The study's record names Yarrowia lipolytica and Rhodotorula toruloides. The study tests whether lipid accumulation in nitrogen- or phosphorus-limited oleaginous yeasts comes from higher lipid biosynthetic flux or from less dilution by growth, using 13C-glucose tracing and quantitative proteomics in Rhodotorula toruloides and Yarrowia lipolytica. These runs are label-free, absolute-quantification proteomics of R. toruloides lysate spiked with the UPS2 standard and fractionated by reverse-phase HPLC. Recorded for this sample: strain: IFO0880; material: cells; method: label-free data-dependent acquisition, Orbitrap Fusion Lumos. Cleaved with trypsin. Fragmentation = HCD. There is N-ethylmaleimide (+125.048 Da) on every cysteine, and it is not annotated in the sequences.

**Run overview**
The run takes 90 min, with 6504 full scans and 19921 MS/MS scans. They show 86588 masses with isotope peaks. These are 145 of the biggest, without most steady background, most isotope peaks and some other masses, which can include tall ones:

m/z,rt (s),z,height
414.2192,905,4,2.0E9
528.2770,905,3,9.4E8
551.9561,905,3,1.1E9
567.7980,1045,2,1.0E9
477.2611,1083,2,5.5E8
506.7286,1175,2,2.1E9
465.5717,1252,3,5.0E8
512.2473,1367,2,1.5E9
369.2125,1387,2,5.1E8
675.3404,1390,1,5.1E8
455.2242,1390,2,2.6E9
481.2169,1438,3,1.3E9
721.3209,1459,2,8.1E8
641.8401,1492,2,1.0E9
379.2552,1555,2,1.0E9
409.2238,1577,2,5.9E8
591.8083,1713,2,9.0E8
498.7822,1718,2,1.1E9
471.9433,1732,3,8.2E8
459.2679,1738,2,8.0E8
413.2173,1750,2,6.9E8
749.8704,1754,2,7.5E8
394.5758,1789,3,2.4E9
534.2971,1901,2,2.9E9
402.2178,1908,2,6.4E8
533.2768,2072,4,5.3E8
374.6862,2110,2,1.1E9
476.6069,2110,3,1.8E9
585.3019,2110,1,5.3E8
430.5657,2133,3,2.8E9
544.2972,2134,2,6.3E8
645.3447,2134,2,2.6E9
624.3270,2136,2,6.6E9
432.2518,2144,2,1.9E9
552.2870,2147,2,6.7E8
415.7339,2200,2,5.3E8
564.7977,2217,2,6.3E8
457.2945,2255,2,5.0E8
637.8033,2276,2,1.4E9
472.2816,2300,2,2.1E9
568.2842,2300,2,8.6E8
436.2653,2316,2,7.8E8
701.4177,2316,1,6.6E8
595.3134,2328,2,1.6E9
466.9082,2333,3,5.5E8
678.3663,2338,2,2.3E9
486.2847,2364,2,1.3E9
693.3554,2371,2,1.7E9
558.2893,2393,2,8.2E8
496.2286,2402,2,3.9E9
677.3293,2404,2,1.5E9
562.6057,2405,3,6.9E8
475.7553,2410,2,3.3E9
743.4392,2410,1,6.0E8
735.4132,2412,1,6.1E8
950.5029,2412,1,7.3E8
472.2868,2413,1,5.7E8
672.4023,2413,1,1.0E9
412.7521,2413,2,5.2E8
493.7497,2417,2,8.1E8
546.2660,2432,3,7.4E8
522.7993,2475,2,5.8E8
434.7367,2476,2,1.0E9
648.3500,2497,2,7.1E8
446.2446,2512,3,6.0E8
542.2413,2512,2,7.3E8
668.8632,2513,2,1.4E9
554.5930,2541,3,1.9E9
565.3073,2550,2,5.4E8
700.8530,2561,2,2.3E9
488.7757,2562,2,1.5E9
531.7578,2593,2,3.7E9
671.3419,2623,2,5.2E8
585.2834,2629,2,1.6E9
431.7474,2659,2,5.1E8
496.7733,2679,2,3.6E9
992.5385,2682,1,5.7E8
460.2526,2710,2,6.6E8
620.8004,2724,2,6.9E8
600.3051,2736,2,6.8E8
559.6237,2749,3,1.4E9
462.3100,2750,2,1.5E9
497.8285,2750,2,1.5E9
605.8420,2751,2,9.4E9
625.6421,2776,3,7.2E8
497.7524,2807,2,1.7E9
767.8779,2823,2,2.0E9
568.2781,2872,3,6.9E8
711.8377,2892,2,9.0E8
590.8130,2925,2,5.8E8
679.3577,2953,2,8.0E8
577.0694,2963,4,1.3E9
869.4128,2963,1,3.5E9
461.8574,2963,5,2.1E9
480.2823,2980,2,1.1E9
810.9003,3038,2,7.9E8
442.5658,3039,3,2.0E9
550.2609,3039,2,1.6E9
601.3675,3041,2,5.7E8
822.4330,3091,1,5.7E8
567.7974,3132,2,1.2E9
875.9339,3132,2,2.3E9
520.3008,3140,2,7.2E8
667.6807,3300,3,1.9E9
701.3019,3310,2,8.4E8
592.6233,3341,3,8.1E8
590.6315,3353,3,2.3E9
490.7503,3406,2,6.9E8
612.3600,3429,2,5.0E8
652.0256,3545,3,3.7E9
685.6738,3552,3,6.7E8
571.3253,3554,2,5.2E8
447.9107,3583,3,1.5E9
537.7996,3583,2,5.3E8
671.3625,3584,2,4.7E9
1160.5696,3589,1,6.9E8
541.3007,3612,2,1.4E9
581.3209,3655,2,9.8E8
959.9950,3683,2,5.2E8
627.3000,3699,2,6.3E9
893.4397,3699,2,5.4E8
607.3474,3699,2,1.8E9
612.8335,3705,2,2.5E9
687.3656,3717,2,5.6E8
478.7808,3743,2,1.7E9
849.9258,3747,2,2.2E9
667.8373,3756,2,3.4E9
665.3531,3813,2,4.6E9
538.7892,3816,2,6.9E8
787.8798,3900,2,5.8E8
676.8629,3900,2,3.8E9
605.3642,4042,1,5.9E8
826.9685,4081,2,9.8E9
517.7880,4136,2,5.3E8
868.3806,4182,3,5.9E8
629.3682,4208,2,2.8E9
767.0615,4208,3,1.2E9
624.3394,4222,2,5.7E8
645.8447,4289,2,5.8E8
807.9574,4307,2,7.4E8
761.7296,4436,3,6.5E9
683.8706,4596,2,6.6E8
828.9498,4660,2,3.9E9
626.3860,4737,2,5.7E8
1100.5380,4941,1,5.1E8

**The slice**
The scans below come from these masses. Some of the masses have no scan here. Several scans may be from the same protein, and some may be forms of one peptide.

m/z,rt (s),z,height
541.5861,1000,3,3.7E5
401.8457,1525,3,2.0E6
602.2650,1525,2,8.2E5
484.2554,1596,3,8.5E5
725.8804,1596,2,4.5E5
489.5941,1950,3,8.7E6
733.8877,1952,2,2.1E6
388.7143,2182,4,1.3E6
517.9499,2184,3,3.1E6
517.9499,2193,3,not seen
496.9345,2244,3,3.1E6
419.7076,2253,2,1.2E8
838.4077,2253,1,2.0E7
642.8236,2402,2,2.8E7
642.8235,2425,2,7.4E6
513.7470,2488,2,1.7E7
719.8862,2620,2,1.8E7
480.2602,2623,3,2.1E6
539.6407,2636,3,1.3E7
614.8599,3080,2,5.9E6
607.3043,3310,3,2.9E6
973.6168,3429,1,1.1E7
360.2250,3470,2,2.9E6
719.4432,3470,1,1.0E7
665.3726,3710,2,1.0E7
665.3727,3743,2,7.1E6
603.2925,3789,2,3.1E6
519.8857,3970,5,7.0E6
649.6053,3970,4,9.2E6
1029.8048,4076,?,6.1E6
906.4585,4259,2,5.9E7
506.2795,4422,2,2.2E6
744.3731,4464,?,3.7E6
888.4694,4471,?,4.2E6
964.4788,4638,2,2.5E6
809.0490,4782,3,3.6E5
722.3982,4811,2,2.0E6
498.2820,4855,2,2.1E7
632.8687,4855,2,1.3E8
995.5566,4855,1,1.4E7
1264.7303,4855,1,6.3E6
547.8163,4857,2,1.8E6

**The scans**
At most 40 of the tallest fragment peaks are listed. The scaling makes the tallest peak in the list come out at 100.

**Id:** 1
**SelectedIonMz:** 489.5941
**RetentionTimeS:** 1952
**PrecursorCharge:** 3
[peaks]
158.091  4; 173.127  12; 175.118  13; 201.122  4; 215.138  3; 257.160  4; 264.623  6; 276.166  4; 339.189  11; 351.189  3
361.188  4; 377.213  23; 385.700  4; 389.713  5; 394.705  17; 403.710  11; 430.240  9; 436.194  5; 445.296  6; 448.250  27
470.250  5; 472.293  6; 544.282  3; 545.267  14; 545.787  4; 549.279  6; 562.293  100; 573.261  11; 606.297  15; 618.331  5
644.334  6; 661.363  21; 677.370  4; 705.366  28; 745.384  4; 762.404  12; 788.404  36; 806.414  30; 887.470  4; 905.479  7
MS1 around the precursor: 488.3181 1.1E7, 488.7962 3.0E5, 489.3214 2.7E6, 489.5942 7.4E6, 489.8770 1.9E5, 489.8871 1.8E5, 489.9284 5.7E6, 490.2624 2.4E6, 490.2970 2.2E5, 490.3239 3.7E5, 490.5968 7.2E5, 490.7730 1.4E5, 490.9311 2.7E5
Possible identities:
- SPNHLGVTVNATTR (prob. 0.99)
Marked peaks:
ion	m/z
y1-NH3	158.091
internal VT-CO	173.127
y1	175.118
internal VT	201.122
y2	276.166
y3	377.213
b8-H2O++	394.705
b8++	403.710
y4-H2O	430.240
b4	436.194
y4	448.250
y5-H2O	544.282
y5-NH3	545.267
b11++	545.787
b5	549.279
y5	562.293
b6	606.297
internal PNHLGV	618.331
y6-NH3	644.334
y6	661.363
a7	677.370
b7	705.366
y7-NH3	745.384
y7	762.404
b8-H2O	788.404
b8	806.414
b9-H2O	887.470
b9	905.479

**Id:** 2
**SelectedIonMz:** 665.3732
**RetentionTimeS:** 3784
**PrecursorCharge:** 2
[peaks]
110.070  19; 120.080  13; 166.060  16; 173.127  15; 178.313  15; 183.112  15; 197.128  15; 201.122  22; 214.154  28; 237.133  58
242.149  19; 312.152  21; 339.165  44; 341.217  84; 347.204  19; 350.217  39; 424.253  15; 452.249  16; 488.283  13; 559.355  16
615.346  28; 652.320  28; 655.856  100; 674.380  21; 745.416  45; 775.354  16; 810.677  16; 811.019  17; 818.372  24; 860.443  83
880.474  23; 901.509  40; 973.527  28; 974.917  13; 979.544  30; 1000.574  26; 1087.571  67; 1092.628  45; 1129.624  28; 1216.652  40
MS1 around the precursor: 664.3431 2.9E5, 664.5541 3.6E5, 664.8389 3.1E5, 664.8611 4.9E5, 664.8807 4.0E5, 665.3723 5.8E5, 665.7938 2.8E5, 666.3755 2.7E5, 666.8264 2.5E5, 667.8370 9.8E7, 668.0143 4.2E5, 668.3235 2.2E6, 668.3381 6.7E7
Possible identities:
- ISEVTAQLFPPK (prob. 0.99)
Marked peaks:
ion	m/z
imm(F)	120.080
a2	173.127
b2-H2O	183.112
b2	201.122
b3-H2O	312.152
y3	341.217
y4	488.283
y8	901.509
y9	1000.574
y10	1129.624
y11	1216.652
Another precursor seems to contribute: QLNLDADLVTAR [z=2] - b2 242.149, y3 347.204, y5 559.355, y6 674.380, y7 745.416, y8 860.443, y9 973.527, y10 1087.571

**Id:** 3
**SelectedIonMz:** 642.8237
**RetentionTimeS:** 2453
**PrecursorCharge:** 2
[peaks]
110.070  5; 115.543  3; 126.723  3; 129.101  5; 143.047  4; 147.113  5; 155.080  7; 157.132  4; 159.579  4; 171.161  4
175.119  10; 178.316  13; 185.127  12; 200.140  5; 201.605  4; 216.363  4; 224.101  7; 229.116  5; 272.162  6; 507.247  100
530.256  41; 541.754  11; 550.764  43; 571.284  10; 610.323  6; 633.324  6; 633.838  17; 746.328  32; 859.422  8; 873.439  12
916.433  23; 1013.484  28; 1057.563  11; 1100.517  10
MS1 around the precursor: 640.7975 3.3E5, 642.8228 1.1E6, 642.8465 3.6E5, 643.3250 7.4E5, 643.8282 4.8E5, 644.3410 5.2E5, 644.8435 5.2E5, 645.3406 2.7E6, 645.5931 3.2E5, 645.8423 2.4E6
Possible identities:
- LASPGLTDPEER (prob. 0.99)
Marked peaks:
ion	m/z
internal PG	155.080
a2	157.132
y1	175.119
b2	185.127
b3	272.162
y9++	507.247
y4	530.256
y10-H2O++	541.754
y10++	550.764
y6	746.328
y7	859.422
y8	916.433
y9	1013.484
y10	1100.517

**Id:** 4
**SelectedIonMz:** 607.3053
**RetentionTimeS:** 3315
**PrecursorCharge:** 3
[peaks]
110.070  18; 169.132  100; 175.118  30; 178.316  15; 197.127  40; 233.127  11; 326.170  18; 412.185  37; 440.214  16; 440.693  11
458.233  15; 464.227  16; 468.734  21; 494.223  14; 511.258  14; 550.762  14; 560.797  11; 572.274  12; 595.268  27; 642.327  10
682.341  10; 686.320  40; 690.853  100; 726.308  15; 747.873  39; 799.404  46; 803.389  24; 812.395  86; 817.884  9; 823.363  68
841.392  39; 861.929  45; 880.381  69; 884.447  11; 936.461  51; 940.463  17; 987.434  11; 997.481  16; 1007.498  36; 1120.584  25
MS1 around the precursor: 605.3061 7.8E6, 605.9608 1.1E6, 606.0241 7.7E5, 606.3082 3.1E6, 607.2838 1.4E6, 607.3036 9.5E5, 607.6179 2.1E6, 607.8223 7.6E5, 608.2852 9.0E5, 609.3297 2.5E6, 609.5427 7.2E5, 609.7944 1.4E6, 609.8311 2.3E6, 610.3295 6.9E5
Possible identities:
- PVENPYLAHLNNPADR (prob. 0.99)
Marked peaks:
ion	m/z
imm(H)	110.070
a2	169.132
y1	175.118
b2	197.127
b3	326.170
b4	440.214
y4	458.233
y8++	468.734
b9++	511.258
y10++	560.797
y5	572.274
y11++	642.327
y12-NH3++	682.341
y6	686.320
y12++	690.853
y13++	747.873
y7	799.404
y14-H2O++	803.389
y14++	812.395
y15++	861.929
b8	884.447
y8	936.461
y9	1007.498
y10	1120.584

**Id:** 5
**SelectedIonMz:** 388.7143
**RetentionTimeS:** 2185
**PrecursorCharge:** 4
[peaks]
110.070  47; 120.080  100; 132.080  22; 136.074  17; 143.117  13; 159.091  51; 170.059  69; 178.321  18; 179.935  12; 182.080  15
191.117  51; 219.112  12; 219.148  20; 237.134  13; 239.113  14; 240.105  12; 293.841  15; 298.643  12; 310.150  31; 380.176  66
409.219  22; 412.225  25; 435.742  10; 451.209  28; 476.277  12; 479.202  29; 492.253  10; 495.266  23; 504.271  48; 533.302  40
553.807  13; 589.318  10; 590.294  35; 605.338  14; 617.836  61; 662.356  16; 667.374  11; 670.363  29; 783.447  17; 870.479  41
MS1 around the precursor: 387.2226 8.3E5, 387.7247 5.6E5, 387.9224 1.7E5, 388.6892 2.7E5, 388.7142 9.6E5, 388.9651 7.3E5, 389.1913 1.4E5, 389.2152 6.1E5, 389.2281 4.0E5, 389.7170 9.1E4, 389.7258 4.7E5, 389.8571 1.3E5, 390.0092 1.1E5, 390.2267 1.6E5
Possible identities:
- AFVGAVHSLHGTVTR (prob. 0.99)
Marked peaks:
ion	m/z
imm(H)	110.070
imm(F)	120.080
a2	191.117
b2	219.112
internal VH	237.134
internal LHGT	409.219
y12+++	412.225
y8++	435.742
y4	476.277
y9-H2O++	495.266
y9++	504.271
y5	533.302
y10++	553.807
b12++	589.318
y12++	617.836
y13++	667.374
y6	670.363
y7	783.447
y8	870.479

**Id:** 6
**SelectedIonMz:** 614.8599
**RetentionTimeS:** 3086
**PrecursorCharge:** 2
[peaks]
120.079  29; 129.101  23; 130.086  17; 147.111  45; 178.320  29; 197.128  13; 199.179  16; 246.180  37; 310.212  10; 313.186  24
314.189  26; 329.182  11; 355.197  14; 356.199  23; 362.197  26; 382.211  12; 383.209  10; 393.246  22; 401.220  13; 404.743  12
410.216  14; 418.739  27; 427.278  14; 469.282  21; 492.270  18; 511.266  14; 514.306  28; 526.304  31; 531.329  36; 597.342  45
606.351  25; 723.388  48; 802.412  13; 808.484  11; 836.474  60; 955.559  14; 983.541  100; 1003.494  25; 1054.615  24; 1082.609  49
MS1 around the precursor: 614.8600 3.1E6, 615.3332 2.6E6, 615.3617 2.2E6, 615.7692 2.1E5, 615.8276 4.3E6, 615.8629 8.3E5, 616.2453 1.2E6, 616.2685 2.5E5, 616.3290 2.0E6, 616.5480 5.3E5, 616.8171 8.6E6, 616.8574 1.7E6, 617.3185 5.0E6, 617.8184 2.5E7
Possible identities:
- RNPINQLFVK (prob. 0.70)
Marked peaks:
ion	m/z
imm(F)	120.079
y1-H2O	129.101
y1-NH3	130.086
y1	147.111
y2	246.180
b6++	362.197
y3	393.246
b7++	418.739
b8++	492.270
precursor-NH3++	606.351
b6	723.388
b7	836.474
b8	983.541
a9	1054.615
b9	1082.609

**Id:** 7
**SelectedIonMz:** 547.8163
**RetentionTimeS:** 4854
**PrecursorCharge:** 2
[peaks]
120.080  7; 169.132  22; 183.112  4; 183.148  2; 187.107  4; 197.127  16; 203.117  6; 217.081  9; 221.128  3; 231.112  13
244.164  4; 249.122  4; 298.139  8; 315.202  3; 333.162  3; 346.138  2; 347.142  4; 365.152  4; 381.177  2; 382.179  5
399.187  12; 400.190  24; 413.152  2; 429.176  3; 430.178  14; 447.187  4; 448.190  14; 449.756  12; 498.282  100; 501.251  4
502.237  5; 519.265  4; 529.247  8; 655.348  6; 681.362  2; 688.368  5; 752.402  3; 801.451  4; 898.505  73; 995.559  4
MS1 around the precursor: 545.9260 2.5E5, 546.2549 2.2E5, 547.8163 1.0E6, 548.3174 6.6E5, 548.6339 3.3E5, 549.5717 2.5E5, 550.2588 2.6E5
Possible identities:
- VPPLMLEAPK (prob. 0.99)
Marked peaks:
ion	m/z
a2	169.132
b2	197.127
y2	244.164
internal EAP	298.139
y3	315.202
y8++	449.756
y9++	498.282
internal PLMLEA	655.348
internal PPLMLE	681.362
y6	688.368
y7	801.451
y8	898.505
y9	995.559

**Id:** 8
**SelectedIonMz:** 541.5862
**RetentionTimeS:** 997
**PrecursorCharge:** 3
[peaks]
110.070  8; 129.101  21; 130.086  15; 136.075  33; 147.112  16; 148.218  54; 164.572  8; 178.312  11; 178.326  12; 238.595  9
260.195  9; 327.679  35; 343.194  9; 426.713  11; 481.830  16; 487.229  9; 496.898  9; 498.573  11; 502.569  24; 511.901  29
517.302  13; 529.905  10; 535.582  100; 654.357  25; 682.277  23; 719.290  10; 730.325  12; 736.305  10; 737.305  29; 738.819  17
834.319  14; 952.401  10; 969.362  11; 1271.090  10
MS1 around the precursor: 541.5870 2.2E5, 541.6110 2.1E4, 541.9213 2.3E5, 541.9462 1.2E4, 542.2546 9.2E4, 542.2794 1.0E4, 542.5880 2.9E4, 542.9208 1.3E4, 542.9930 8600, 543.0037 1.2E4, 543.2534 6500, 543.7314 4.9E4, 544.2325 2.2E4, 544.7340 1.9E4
Possible identities: not identified

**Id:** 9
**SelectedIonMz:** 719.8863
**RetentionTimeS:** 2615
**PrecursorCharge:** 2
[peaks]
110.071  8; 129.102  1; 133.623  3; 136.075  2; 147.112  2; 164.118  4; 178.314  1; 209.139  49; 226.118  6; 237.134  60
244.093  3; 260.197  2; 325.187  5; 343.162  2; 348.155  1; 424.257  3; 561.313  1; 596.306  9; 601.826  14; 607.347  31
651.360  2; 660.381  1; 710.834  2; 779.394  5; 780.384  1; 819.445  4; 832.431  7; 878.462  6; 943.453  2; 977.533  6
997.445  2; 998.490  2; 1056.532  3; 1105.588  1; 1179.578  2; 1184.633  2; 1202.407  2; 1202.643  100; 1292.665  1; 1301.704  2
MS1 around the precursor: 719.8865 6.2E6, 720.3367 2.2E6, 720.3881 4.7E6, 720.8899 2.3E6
Possible identities:
- HVPQVVGDPSYIK (prob. 0.99)
Marked peaks:
ion	m/z
imm(H)	110.071
y1-H2O	129.102
imm(Y)	136.075
y1	147.112
a2	209.139
internal PQ	226.118
b2	237.134
y2	260.197
internal VPQ	325.187
internal PSY	348.155
internal VPQV	424.257
b5	561.313
internal PQVVGD	596.306
y11++	601.826
y5	607.347
y12++	651.360
b6	660.381
y7	779.394
b8	832.431
y8	878.462
y9	977.533
y10	1105.588
b11	1179.578
y11-H2O	1184.633
y11	1202.643
b12	1292.665
y12	1301.704

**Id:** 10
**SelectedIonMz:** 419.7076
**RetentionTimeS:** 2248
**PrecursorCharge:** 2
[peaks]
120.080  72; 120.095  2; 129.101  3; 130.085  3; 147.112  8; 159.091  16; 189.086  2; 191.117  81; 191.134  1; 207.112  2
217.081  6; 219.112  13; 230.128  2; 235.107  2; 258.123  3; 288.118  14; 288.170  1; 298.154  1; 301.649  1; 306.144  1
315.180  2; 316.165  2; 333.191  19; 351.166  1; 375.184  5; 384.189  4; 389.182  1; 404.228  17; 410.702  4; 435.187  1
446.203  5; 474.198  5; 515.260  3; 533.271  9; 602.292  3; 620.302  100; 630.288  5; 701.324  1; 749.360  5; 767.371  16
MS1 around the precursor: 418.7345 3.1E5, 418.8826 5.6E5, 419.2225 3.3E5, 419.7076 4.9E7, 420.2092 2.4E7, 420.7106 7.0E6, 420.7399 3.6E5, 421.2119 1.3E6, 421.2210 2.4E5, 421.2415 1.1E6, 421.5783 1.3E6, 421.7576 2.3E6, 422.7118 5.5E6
Possible identities:
- AFSEAWK (prob. 0.98)
Marked peaks:
ion	m/z
imm(F)	120.080
y1-H2O	129.101
y1-NH3	130.085
y1	147.112
imm(W)	159.091
internal SE-CO	189.086
a2	191.117
internal FS-CO	207.112
internal SE	217.081
b2	219.112
internal AW-CO	230.128
internal FS	235.107
internal AW	258.123
internal SEA	288.118
y5-H2O++	301.649
b3	306.144
y2-H2O	315.180
y2-NH3	316.165
y2	333.191
y6-H2O++	375.184
y6++	384.189
y3	404.228
precursor-H2O++	410.702
b4	435.187
internal SEAW	474.198
y4-H2O	515.260
y4	533.271
y5-H2O	602.292
y5	620.302
y6-H2O	749.360
y6	767.371

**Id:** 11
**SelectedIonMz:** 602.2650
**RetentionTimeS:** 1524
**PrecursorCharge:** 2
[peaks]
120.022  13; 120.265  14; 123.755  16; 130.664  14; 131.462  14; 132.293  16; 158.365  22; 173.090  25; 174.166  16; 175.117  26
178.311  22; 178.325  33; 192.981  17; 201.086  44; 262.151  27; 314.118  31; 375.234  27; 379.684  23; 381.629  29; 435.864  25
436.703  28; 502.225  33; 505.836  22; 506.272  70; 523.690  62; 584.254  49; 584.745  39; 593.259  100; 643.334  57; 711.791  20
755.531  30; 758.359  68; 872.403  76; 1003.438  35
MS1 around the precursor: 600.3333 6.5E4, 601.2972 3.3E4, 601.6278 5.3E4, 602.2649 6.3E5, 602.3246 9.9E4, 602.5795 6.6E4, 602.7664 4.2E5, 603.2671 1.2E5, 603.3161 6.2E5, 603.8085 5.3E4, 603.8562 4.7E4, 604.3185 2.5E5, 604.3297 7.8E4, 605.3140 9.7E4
Possible identities:
- EAMNDHMLSR (prob. 0.99)
Marked peaks:
ion	m/z
a2	173.090
y1	175.117
b2	201.086
y2	262.151
b3-H2O	314.118
y3	375.234
y6++	379.684
y7++	436.703
y8++	502.225
y4	506.272
precursor-H2O++	593.259
y5	643.334
y6	758.359
y7	872.403
y8	1003.438

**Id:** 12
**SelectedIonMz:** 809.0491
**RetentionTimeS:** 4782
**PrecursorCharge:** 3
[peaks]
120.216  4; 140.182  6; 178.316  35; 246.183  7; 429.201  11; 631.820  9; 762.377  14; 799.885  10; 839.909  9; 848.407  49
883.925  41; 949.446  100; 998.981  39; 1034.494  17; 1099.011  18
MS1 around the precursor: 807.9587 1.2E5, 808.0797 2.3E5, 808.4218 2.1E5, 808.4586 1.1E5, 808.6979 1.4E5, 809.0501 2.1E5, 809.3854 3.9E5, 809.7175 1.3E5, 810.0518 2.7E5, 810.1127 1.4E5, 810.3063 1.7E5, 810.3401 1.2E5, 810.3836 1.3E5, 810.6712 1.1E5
Possible identities:
- EVEAVMAGDFNPFNQRPFSNR (prob. 0.90)
Marked peaks:
ion	m/z
b4	429.201
y10++	631.820
y12++	762.377
y14++	848.407
y15++	883.925
y16++	949.446
y17++	998.981
y18++	1034.494
y19++	1099.011

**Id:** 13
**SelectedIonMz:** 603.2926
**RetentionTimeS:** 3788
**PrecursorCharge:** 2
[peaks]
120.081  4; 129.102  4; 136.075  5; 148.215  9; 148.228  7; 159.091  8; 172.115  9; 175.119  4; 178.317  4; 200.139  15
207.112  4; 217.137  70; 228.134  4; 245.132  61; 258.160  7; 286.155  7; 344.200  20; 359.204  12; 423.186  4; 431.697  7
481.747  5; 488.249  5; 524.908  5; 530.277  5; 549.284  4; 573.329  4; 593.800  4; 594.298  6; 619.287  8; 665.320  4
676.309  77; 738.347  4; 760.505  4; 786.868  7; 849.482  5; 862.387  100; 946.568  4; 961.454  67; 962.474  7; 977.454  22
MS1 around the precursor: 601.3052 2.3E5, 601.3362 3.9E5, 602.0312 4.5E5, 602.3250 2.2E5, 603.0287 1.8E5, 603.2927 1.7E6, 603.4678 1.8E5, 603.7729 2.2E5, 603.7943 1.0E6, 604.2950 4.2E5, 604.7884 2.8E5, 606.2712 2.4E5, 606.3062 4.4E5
Possible identities:
- MIVWGMEPSR (prob. 0.99)
Marked peaks:
ion	m/z
imm(W)	159.091
y1	175.119
a2	217.137
b2	245.132
internal VW-CO	258.160
internal VW	286.155
b3	344.200
y3	359.204
y7-NH3++	423.186
y7++	431.697
y4	488.249
b4	530.277
y5	619.287
y6	676.309
y7	862.387
y8	961.454

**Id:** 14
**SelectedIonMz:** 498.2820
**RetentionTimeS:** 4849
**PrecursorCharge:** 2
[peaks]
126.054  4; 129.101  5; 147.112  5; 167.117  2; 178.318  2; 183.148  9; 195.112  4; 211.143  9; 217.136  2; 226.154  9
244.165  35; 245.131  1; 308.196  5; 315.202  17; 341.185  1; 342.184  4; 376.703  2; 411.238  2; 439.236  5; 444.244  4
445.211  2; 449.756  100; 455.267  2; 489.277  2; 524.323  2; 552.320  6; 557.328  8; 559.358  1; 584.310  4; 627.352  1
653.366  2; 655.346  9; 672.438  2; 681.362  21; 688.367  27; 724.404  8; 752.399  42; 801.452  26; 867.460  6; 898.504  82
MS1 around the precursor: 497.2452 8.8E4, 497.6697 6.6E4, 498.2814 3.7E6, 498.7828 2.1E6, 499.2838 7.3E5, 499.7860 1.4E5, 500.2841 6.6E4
Compared with scan 7, this peptide measures about 99.07 Da lighter. The peaks in common include scan 7's y2, y3, y6, y7, y8 and y8++.
Possible identities:
- PPLMLEAPK (prob. 0.99)
Marked peaks:
ion	m/z
y1-H2O	129.101
y1	147.112
a2	167.117
internal PL-CO	183.148
b2	195.112
internal PL	211.143
internal LM-CO	217.136
y2-H2O	226.154
y2	244.165
internal LM	245.131
b3	308.196
y3	315.202
internal PLM	342.184
a4	411.238
b4	439.236
y4	444.244
internal MLEA	445.211
y8++	449.756
internal PLML	455.267
precursor-H2O++	489.277
a5	524.323
b5	552.320
y5	557.328
internal PLMLE	584.310
a6	653.366
internal PLMLEA	655.346
b6	681.362
y6	688.367
a7	724.404
b7	752.399
y7	801.452
y8	898.504

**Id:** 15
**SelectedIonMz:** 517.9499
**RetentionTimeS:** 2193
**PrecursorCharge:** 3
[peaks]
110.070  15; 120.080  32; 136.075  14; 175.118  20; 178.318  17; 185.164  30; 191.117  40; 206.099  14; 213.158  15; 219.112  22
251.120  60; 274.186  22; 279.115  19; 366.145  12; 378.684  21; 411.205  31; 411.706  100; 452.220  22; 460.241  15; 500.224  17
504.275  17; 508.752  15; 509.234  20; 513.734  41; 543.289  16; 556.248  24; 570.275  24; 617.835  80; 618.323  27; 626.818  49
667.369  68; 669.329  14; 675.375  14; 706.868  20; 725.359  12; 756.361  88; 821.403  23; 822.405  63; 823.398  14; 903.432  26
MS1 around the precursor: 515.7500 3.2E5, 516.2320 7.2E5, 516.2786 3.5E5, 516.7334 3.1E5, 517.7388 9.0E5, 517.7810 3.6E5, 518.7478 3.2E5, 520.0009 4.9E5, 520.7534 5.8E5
Same neutral mass as scan 5, at another charge and at about the same time. The peaks in common include that scan's b2, y9++, y12++ and y13++.
Possible identities:
- AFVGAVHSLHGTVTR (prob. 0.90)
Marked peaks:
ion	m/z
imm(H)	110.070
imm(F)	120.080
y1	175.118
a2	191.117
b2	219.112
y9++	504.275
y12++	617.835
y13++	667.369

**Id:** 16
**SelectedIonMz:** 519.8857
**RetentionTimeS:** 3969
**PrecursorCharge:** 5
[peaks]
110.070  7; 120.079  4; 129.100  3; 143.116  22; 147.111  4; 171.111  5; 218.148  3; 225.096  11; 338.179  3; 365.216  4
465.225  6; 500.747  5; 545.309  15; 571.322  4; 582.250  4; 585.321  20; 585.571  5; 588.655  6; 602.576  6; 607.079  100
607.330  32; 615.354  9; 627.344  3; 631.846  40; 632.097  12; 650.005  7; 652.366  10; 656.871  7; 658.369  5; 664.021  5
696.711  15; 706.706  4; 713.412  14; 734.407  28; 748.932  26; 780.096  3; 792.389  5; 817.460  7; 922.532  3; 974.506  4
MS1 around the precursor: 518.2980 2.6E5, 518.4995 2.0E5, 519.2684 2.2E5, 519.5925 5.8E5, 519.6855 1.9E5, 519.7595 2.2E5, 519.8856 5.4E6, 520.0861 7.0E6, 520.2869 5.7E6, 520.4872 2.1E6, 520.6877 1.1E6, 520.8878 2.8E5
Possible identities:
- AVSHLDEPLHALVGRPAPEQIFAK (prob. 0.99)
Marked peaks:
ion	m/z
imm(H)	110.070
imm(F)	120.079
y1-H2O	129.100
a2	143.116
y1	147.111
b2	171.111
y2	218.148
internal SH	225.096
internal SHL	338.179
y3	365.216
y15+++	545.309
b17+++	588.655
y17+++	615.354
y12++	656.871
y18+++	658.369
b19+++	664.021
y19+++	696.711
b20+++	706.706
y13++	713.412
y20+++	734.407
y14++	748.932
y21+++	780.096
y15++	817.460
y17++	922.532

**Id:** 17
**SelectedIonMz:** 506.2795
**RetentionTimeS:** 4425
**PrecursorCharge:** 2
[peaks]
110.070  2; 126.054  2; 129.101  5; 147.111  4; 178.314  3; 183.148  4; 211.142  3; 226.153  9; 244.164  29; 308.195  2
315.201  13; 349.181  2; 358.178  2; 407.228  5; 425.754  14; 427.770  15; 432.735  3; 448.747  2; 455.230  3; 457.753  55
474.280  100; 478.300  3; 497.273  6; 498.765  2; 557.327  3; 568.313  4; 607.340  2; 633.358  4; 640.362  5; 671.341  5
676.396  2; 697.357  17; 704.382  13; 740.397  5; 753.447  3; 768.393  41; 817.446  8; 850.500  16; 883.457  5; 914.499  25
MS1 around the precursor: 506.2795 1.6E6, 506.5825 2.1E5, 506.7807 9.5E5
Relative to scan 14, the neutral mass is about 16.00 Da heavier. The peaks in common include scan 14's b3, y1, y2, y3 and y5. Shifted by that mass: that scan's b4 to 455.230, b5 to 568.313, b6 to 697.357, b7 to 768.393, y7 to 817.446.
Possible identities:
- PPLM(+15.99)LEAPK (prob. 0.99)
Marked peaks:
ion	m/z
y1-H2O	129.101
y1	147.111
internal PL-CO	183.148
internal PL	211.142
y2-H2O	226.153
y2	244.164
b3	308.195
y3	315.201
internal PLM(+15.99)	358.178
y8-CH4SO++	425.754
y8-H2O++	448.747
b4	455.230
y8++	457.753
precursor-CH4SO++	474.280
precursor-H2O++	497.273
y5	557.327
b5	568.313
b6-CH4SO	633.358
y6-CH4SO	640.362
internal PLM(+15.99)LEA	671.341
b6	697.357
a7	740.397
y7-CH4SO	753.447
b7	768.393
y7	817.446
y8-CH4SO	850.500
y8	914.499

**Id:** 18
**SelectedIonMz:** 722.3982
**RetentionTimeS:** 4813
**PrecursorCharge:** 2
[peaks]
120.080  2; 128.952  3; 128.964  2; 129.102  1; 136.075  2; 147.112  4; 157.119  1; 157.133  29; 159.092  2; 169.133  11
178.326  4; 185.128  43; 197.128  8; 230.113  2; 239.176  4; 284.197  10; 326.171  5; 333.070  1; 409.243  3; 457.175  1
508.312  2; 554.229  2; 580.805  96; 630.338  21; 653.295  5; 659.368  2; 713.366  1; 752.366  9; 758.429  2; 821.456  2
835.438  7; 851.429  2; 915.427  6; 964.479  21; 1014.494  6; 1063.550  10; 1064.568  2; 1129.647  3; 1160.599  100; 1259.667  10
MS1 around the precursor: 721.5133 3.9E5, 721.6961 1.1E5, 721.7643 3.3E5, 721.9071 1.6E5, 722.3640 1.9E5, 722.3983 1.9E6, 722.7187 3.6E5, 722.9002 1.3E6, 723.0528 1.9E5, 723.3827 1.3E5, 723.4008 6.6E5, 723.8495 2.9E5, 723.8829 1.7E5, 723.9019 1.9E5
Possible identities:
- AIVPVECVVYVK (prob. 0.99)
Marked peaks:
ion	m/z
y1-H2O	129.102
imm(Y)	136.075
y1	147.112
a2	157.133
internal VP-CO	169.133
b2	185.128
internal VP	197.128
b3	284.197
internal PVE	326.171
y3	409.243
internal VEC	457.175
y4	508.312
internal PVEC	554.229
y9++	580.805
y10++	630.338
internal PVECV	653.295
internal PVECVV	752.366
y6	835.438
y7	964.479
y8	1063.550
y9	1160.599
y10	1259.667

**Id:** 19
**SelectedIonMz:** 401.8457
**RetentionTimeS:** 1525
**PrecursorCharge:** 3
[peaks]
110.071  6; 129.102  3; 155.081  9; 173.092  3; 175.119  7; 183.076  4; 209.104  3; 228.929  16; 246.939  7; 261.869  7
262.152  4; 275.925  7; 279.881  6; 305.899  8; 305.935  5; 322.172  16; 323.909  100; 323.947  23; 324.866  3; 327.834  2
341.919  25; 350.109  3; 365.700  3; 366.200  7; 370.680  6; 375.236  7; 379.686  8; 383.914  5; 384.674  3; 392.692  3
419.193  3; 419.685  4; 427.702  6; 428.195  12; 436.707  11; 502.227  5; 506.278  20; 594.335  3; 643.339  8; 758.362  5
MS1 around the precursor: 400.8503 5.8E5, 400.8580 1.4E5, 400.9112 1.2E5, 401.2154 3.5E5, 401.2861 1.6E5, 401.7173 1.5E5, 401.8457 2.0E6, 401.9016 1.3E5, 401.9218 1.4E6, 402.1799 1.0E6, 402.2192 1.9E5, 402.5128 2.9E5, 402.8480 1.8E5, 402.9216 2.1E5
Same neutral mass as scan 11, at another charge and at about the same time. The peaks in common include scan 11's y2, y3, y4, y5, y6, y6++, y7++ and y8++.
Possible identities:
- EAMNDHMLSR (prob. 0.99)
Marked peaks:
ion	m/z
imm(H)	110.071
a2	173.092
y1	175.119
b2-H2O	183.076
y2	262.152
y5++	322.172
y6-H2O++	370.680
y3	375.236
y6++	379.686
y7-H2O++	427.702
y7-NH3++	428.195
y7++	436.707
y8++	502.227
y4	506.278
y5	643.339
y6	758.362

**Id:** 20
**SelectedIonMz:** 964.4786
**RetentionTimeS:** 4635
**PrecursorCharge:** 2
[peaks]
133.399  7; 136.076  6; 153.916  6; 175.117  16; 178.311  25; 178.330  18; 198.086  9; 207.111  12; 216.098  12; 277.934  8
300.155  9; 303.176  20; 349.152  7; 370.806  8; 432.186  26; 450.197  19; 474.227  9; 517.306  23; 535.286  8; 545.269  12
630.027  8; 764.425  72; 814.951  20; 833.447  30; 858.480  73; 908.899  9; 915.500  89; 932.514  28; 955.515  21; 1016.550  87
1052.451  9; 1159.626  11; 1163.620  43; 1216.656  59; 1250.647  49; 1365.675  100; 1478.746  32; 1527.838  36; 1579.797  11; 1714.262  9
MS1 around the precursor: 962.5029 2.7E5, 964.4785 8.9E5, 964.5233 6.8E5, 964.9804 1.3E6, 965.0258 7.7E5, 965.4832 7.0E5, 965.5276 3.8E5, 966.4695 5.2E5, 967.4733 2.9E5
Possible identities:
- AYNTLDSFTGPPFTIQR (prob. 0.99)
Marked peaks:
ion	m/z
imm(Y)	136.076
y1	175.117
internal NT-H2O	198.086
a2	207.111
internal NT	216.098
y2	303.176
b3	349.152
b4-H2O	432.186
b4	450.197
y4	517.306
b5-H2O	545.269
y7	858.480
y8	915.500
y9	1016.550
y10	1163.620
y11	1250.647
y12	1365.675
y13	1478.746
y14	1579.797

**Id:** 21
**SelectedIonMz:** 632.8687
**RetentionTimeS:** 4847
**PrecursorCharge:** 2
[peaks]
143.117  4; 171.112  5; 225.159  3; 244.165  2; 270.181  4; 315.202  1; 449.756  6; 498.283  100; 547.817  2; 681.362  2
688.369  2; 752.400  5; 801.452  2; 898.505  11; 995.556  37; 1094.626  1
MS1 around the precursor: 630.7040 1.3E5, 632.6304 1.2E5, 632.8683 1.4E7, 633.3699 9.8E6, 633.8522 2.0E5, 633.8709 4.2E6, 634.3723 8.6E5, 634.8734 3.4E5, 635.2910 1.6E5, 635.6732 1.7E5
Relative to scan 7, the neutral mass is about 170.10 Da heavier. Recurring here: scan 7's y2, y3, y6, y7, y8, y8++, y9 and y9++.
Possible identities:
- GLVPPLMLEAPK (prob. 0.99)
Marked peaks:
ion	m/z
a2	143.117
b2	171.112
y2	244.165
b3	270.181
y3	315.202
y8++	449.756
y9++	498.283
y10++	547.817
internal PPLMLE	681.362
y6	688.369
y7	801.452
y8	898.505
y9	995.556
y10	1094.626

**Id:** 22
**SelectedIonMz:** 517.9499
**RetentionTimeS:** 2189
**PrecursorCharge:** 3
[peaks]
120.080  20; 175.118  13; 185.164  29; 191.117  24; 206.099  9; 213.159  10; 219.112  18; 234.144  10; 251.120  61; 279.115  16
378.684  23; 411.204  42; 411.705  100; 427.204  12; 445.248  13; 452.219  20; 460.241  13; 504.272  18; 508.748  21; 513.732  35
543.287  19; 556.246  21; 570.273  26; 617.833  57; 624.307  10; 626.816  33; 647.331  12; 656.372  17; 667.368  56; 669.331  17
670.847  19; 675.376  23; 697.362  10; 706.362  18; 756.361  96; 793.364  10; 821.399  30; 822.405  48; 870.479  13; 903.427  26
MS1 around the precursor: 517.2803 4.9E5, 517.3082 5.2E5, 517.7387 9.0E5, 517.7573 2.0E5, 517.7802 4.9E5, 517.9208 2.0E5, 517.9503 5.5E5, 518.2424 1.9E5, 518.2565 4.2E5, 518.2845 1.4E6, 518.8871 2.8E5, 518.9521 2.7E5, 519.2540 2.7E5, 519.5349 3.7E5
Same precursor as scan 15 and at about the same time. Recurring here: that scan's b2, y1, y9++, y12++ and y13++.
Possible identities:
- AFVGAVHSLHGTVTR (prob. 0.90)
Marked peaks:
ion	m/z
imm(F)	120.080
y1	175.118
a2	191.117
b2	219.112
y13+++	445.248
y9++	504.272
y12++	617.833
y13++	667.368
y8	870.479

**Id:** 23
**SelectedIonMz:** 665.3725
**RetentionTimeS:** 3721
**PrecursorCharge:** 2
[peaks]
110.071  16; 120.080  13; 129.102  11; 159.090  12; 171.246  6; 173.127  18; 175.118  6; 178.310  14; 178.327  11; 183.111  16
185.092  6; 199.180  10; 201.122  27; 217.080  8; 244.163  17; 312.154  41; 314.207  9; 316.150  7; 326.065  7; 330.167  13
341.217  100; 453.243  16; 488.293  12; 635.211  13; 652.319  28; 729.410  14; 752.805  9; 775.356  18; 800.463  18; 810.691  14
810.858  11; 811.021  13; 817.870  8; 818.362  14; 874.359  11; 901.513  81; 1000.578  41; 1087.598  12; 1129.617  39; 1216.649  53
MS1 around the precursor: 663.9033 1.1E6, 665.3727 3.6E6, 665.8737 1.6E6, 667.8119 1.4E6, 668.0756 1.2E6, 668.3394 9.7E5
Same precursor as scan 2. Shared peaks include that scan's b2, y3, y8, y9, y10 and y11.
Possible identities:
- ISEVTAQLFPPK (prob. 0.99)
Marked peaks:
ion	m/z
imm(F)	120.080
y1-H2O	129.102
a2	173.127
b2-H2O	183.111
b2	201.122
internal SE	217.080
y2	244.163
b3-H2O	312.154
internal SEV	316.150
b3	330.167
y3	341.217
y7	800.463
y8	901.513
y9	1000.578
y10	1129.617
y11	1216.649

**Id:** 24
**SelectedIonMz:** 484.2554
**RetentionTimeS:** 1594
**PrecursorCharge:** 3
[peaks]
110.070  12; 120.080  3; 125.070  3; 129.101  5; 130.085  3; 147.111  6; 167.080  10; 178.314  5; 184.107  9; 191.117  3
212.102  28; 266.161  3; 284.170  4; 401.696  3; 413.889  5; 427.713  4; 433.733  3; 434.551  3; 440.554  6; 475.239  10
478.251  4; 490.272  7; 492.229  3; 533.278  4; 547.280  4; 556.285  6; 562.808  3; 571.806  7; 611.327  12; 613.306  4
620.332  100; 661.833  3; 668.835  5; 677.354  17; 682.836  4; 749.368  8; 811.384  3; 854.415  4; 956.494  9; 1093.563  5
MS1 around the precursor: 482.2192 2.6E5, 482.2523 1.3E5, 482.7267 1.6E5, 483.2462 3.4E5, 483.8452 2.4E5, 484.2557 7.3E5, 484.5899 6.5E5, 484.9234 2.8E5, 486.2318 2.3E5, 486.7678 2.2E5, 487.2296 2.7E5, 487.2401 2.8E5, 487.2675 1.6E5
Possible identities:
- PNPYLRPNSQHK (prob. 0.99)
Marked peaks:
ion	m/z
imm(H)	110.070
y1-H2O	129.101
y1-NH3	130.085
y1	147.111
a2	184.107
b2	212.102
y2-H2O	266.161
y2	284.170
y10+++	413.889
y7++	433.733
precursor-H2O+++	478.251
y8++	490.272
y9-H2O++	562.808
y9++	571.806
y10-H2O++	611.327
y5	613.306
y10++	620.332
y11-NH3++	668.835
y11++	677.354

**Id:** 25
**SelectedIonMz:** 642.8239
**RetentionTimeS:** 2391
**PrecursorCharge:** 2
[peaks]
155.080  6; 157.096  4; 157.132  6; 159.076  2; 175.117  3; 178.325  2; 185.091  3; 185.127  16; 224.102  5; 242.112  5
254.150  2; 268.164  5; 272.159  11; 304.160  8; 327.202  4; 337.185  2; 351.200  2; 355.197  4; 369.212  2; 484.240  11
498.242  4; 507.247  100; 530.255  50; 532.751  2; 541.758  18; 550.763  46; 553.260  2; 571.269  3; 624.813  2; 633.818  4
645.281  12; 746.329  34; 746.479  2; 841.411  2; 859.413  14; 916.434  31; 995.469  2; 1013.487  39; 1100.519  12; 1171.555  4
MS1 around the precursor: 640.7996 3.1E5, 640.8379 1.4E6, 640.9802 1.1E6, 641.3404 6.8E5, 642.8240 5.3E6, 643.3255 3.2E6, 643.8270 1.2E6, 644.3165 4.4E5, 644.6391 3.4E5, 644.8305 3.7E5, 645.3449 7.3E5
The same precursor as scan 3. Shared peaks include that scan's y4, y6, y7, y8, y9, y9++, y10 and y10++.
Possible identities:
- LASPGLTDPEER (prob. 0.99)
Marked peaks:
ion	m/z
internal PG	155.080
internal SP-CO	157.096
a2	157.132
internal AS	159.076
y1	175.117
internal SP	185.091
b2	185.127
internal SPG-H2O	224.102
internal SPG	242.112
b3-H2O	254.150
internal PGL	268.164
b3	272.159
y2	304.160
b4-H2O	351.200
internal SPGL	355.197
b4	369.212
internal PGLTD	484.240
y9-H2O++	498.242
y9++	507.247
y4	530.255
y10-H2O++	541.758
y10++	550.763
precursor-H2O++	633.818
y5	645.281
y6	746.329
y7	859.413
y8	916.434
y9-H2O	995.469
y9	1013.487
y10	1100.519
y11	1171.555

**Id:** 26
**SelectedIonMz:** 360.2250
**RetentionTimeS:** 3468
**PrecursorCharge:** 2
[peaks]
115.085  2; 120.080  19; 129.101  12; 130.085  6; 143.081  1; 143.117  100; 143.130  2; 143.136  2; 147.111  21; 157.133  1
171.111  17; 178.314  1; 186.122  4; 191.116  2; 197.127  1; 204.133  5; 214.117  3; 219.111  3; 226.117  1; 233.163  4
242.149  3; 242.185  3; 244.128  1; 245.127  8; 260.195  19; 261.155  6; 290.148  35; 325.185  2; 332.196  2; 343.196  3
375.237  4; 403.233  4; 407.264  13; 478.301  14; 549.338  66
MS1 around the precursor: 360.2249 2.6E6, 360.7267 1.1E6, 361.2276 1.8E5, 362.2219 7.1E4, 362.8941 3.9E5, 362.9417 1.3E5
Possible identities:
- GLAAFLK (prob. 0.85)
Marked peaks:
ion	m/z
internal AA-CO	115.085
imm(F)	120.080
y1-H2O	129.101
y1-NH3	130.085
internal AA	143.081
a2	143.117
y1	147.111
b2	171.111
internal AF-CO	191.116
internal AF	219.111
b3	242.149
y2-H2O	242.185
y2	260.195
internal AAF	290.148
internal AFL	332.196
internal LAAF	403.233
y3	407.264
y4	478.301
y5	549.338

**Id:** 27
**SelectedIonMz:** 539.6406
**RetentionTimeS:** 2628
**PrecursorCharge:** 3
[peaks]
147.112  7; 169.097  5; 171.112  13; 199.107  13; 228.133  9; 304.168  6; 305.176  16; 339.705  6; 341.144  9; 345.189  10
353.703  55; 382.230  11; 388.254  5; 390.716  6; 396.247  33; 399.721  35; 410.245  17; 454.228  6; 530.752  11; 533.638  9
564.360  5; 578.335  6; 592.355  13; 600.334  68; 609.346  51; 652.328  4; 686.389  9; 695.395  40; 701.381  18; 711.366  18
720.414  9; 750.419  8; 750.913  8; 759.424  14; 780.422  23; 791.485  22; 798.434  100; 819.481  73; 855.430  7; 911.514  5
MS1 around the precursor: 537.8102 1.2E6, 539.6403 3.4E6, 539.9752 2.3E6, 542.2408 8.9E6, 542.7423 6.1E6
Possible identities:
- VQGRPAPLPTPDQIK (prob. 0.99)
Marked peaks:
ion	m/z
y1	147.112
internal PA	169.097
internal PT-CO	171.112
internal PT	199.107
b2	228.133
b6++	305.176
internal PDQ	341.144
b7-NH3++	345.189
b7++	353.703
y3	388.254
y7-H2O++	390.716
y7++	399.721
b8++	410.245
internal PDQI	454.228
precursor-H2O+++	533.638
y5	600.334
b6	609.346
internal PTPDQI	652.328
y13-H2O++	686.389
y13++	695.395
y6	701.381
y14-H2O++	750.419
y14-NH3++	750.913
y14++	759.424
y7-H2O	780.422
a8	791.485
y7	798.434
b8	819.481
y8	911.514

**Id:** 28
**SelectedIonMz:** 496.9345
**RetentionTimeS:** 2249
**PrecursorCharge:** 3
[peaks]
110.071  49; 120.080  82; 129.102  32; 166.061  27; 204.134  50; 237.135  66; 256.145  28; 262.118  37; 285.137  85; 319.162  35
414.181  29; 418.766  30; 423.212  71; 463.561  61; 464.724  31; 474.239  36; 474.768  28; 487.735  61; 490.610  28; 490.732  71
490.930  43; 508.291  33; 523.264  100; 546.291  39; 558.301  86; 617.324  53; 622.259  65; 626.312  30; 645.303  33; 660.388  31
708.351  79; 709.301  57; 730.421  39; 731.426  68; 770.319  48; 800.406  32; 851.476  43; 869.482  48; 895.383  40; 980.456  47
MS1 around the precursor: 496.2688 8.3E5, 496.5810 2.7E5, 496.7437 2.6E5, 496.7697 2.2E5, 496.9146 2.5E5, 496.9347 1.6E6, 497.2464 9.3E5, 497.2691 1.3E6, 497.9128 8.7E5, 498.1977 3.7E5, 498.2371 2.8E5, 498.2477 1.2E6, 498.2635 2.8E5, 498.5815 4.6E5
Possible identities:
- HASLGGPPTIGTPQR (prob. 0.60)
Marked peaks:
ion	m/z
imm(H)	110.071
y9-H2O++	474.768
precursor-H2O+++	490.930
b6	523.264
y5	558.301
b9-H2O	800.406
y8-H2O	851.476
y8	869.482

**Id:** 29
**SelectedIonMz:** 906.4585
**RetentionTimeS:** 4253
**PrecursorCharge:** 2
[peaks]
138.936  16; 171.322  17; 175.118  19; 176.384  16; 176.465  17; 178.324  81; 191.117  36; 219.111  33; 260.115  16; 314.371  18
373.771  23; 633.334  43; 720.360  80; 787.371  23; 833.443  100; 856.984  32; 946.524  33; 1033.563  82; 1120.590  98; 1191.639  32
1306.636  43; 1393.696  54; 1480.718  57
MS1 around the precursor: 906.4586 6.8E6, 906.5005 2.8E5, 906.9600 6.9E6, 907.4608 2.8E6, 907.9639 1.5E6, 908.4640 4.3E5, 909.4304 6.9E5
Possible identities:
- AFLSSDASSLLSGSGAVSR (prob. 0.99)
Marked peaks:
ion	m/z
y1	175.118
a2	191.117
b2	219.111
y7	633.334
y8	720.360
y9	833.443
y10	946.524
y11	1033.563
y12	1120.590
y13	1191.639
y14	1306.636
y15	1393.696
y16	1480.718

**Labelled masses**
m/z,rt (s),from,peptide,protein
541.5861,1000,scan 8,no label,-
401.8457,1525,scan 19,EAMNDHMLSR,RNA helicase (A0A2T0AD62)
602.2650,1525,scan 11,EAMNDHMLSR,RNA helicase (A0A2T0AD62)
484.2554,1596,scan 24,PNPYLRPNSQHK,RNA helicase (A0A2T0AD62)
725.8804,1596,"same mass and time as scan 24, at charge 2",PNPYLRPNSQHK,RNA helicase (A0A2T0AD62)
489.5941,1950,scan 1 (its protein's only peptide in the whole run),SPNHLGVTVNATTR,Proteophosphoglycan ppg4 (A0A0K3CR01) (rests on one peptide)
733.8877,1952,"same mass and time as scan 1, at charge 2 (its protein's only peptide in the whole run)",SPNHLGVTVNATTR,Proteophosphoglycan ppg4 (A0A0K3CR01) (rests on one peptide)
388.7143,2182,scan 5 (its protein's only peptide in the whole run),AFVGAVHSLHGTVTR,RHTO0S02e10198g1_1 (A0A061ANY3) (rests on one peptide)
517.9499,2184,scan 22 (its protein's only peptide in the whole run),AFVGAVHSLHGTVTR,RHTO0S02e10198g1_1 (A0A061ANY3) (rests on one peptide)
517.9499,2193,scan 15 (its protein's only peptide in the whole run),AFVGAVHSLHGTVTR,RHTO0S02e10198g1_1 (A0A061ANY3) (rests on one peptide)
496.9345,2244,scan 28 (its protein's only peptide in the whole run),HASLGGPPTIGTPQR (uncertain),"dual-specificity kinase (A0A0K3C8J3), if the peptide is right (rests on one peptide)"
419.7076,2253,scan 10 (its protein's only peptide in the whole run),AFSEAWK,Mitochondrial import inner membrane translocase subunit TIM16 (A0A061B5T8) (rests on one peptide)
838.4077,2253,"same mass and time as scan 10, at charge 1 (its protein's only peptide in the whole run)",AFSEAWK,Mitochondrial import inner membrane translocase subunit TIM16 (A0A061B5T8) (rests on one peptide)
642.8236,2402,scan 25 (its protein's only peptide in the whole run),LASPGLTDPEER,25S rRNA adenine-N(1) methyltransferase (A0A0K3C9M4) (rests on one peptide)
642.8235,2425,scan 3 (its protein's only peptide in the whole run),LASPGLTDPEER,25S rRNA adenine-N(1) methyltransferase (A0A0K3C9M4) (rests on one peptide)
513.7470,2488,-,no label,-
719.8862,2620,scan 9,HVPQVVGDPSYIK,Salivary gland secretion 1 (A0A0K3CM42)
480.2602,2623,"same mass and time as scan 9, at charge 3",HVPQVVGDPSYIK,Salivary gland secretion 1 (A0A0K3CM42)
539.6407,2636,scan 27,VQGRPAPLPTPDQIK,Cell wall surface anchor family protein (A0A2T0A9R3)
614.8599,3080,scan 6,RNPINQLFVK (uncertain),"Cell wall surface anchor family protein (A0A2T0A9R3), if the peptide is right"
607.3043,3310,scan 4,PVENPYLAHLNNPADR,RNA helicase (A0A2T0AD62)
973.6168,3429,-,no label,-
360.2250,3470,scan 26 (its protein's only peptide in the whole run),GLAAFLK,Small nuclear ribonucleo protein (A0A2T0AAP7) (rests on one peptide)
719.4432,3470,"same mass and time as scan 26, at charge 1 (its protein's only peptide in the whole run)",GLAAFLK,Small nuclear ribonucleo protein (A0A2T0AAP7) (rests on one peptide)
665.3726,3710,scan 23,ISEVTAQLFPPK,Salivary gland secretion 1 (A0A0K3CM42)
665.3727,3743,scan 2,ISEVTAQLFPPK,Salivary gland secretion 1 (A0A0K3CM42)
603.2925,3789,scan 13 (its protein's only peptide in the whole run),MIVWGMEPSR,Hamartin protein-domain containing protein (A0A0K3CH82) (rests on one peptide)
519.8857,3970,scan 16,AVSHLDEPLHALVGRPAPEQIFAK,Salivary gland secretion 1 (A0A0K3CM42)
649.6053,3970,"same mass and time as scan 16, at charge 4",AVSHLDEPLHALVGRPAPEQIFAK,Salivary gland secretion 1 (A0A0K3CM42)
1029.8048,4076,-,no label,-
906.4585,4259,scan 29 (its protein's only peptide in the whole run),AFLSSDASSLLSGSGAVSR,Golgi apparatus membrane protein TVP38 (A0A0K3CK63) (rests on one peptide)
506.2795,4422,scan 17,PPLM(+15.99)LEAPK,Mitochondrial carrier (A0A2S9ZZB0)
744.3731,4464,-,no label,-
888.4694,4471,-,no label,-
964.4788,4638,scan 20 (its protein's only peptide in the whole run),AYNTLDSFTGPPFTIQR,BY PROTMAP: gi|342320789|gb|EGU12728.1| Proteophosphoglycan 5 [Rhodotorula glutinis ATCC 204091] (A0A0K3CP06) (rests on one peptide)
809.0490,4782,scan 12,EVEAVMAGDFNPFNQRPFSNR,RNA helicase (A0A2T0AD62)
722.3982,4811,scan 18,AIVPVECVVYVK,Mini-chromosome maintenance complex-binding protein (A0A2T0A7A3)
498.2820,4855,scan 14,PPLMLEAPK,Mitochondrial carrier (A0A2S9ZZB0)
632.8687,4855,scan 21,GLVPPLMLEAPK,Mitochondrial carrier (A0A2S9ZZB0)
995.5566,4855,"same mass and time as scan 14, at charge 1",PPLMLEAPK,Mitochondrial carrier (A0A2S9ZZB0)
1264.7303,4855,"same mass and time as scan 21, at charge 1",GLVPPLMLEAPK,Mitochondrial carrier (A0A2S9ZZB0)
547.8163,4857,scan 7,VPPLMLEAPK,Mitochondrial carrier (A0A2S9ZZB0)

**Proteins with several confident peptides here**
- Scans 2, 9, 16 and 23: 3 peptides of Salivary gland secretion 1 (FGENESH: predicted gene_14.135, A0A0K3CM42). These scans cover residues 5-16, 122-145 and 286-298 of its 603 residues.
- Scans 4, 11, 12, 19 and 24: 4 peptides of RNA helicase (AAT19DRAFT_12967, A0A2T0AD62). These scans cover residues 14-29, 53-73, 192-201 and 545-556 of its 825 residues.
- Scans 7, 14, 17 and 21: 3 peptides of Mitochondrial carrier (AAT19DRAFT_10635, A0A2S9ZZB0). These scans cover residues 75-86 of its 303 residues.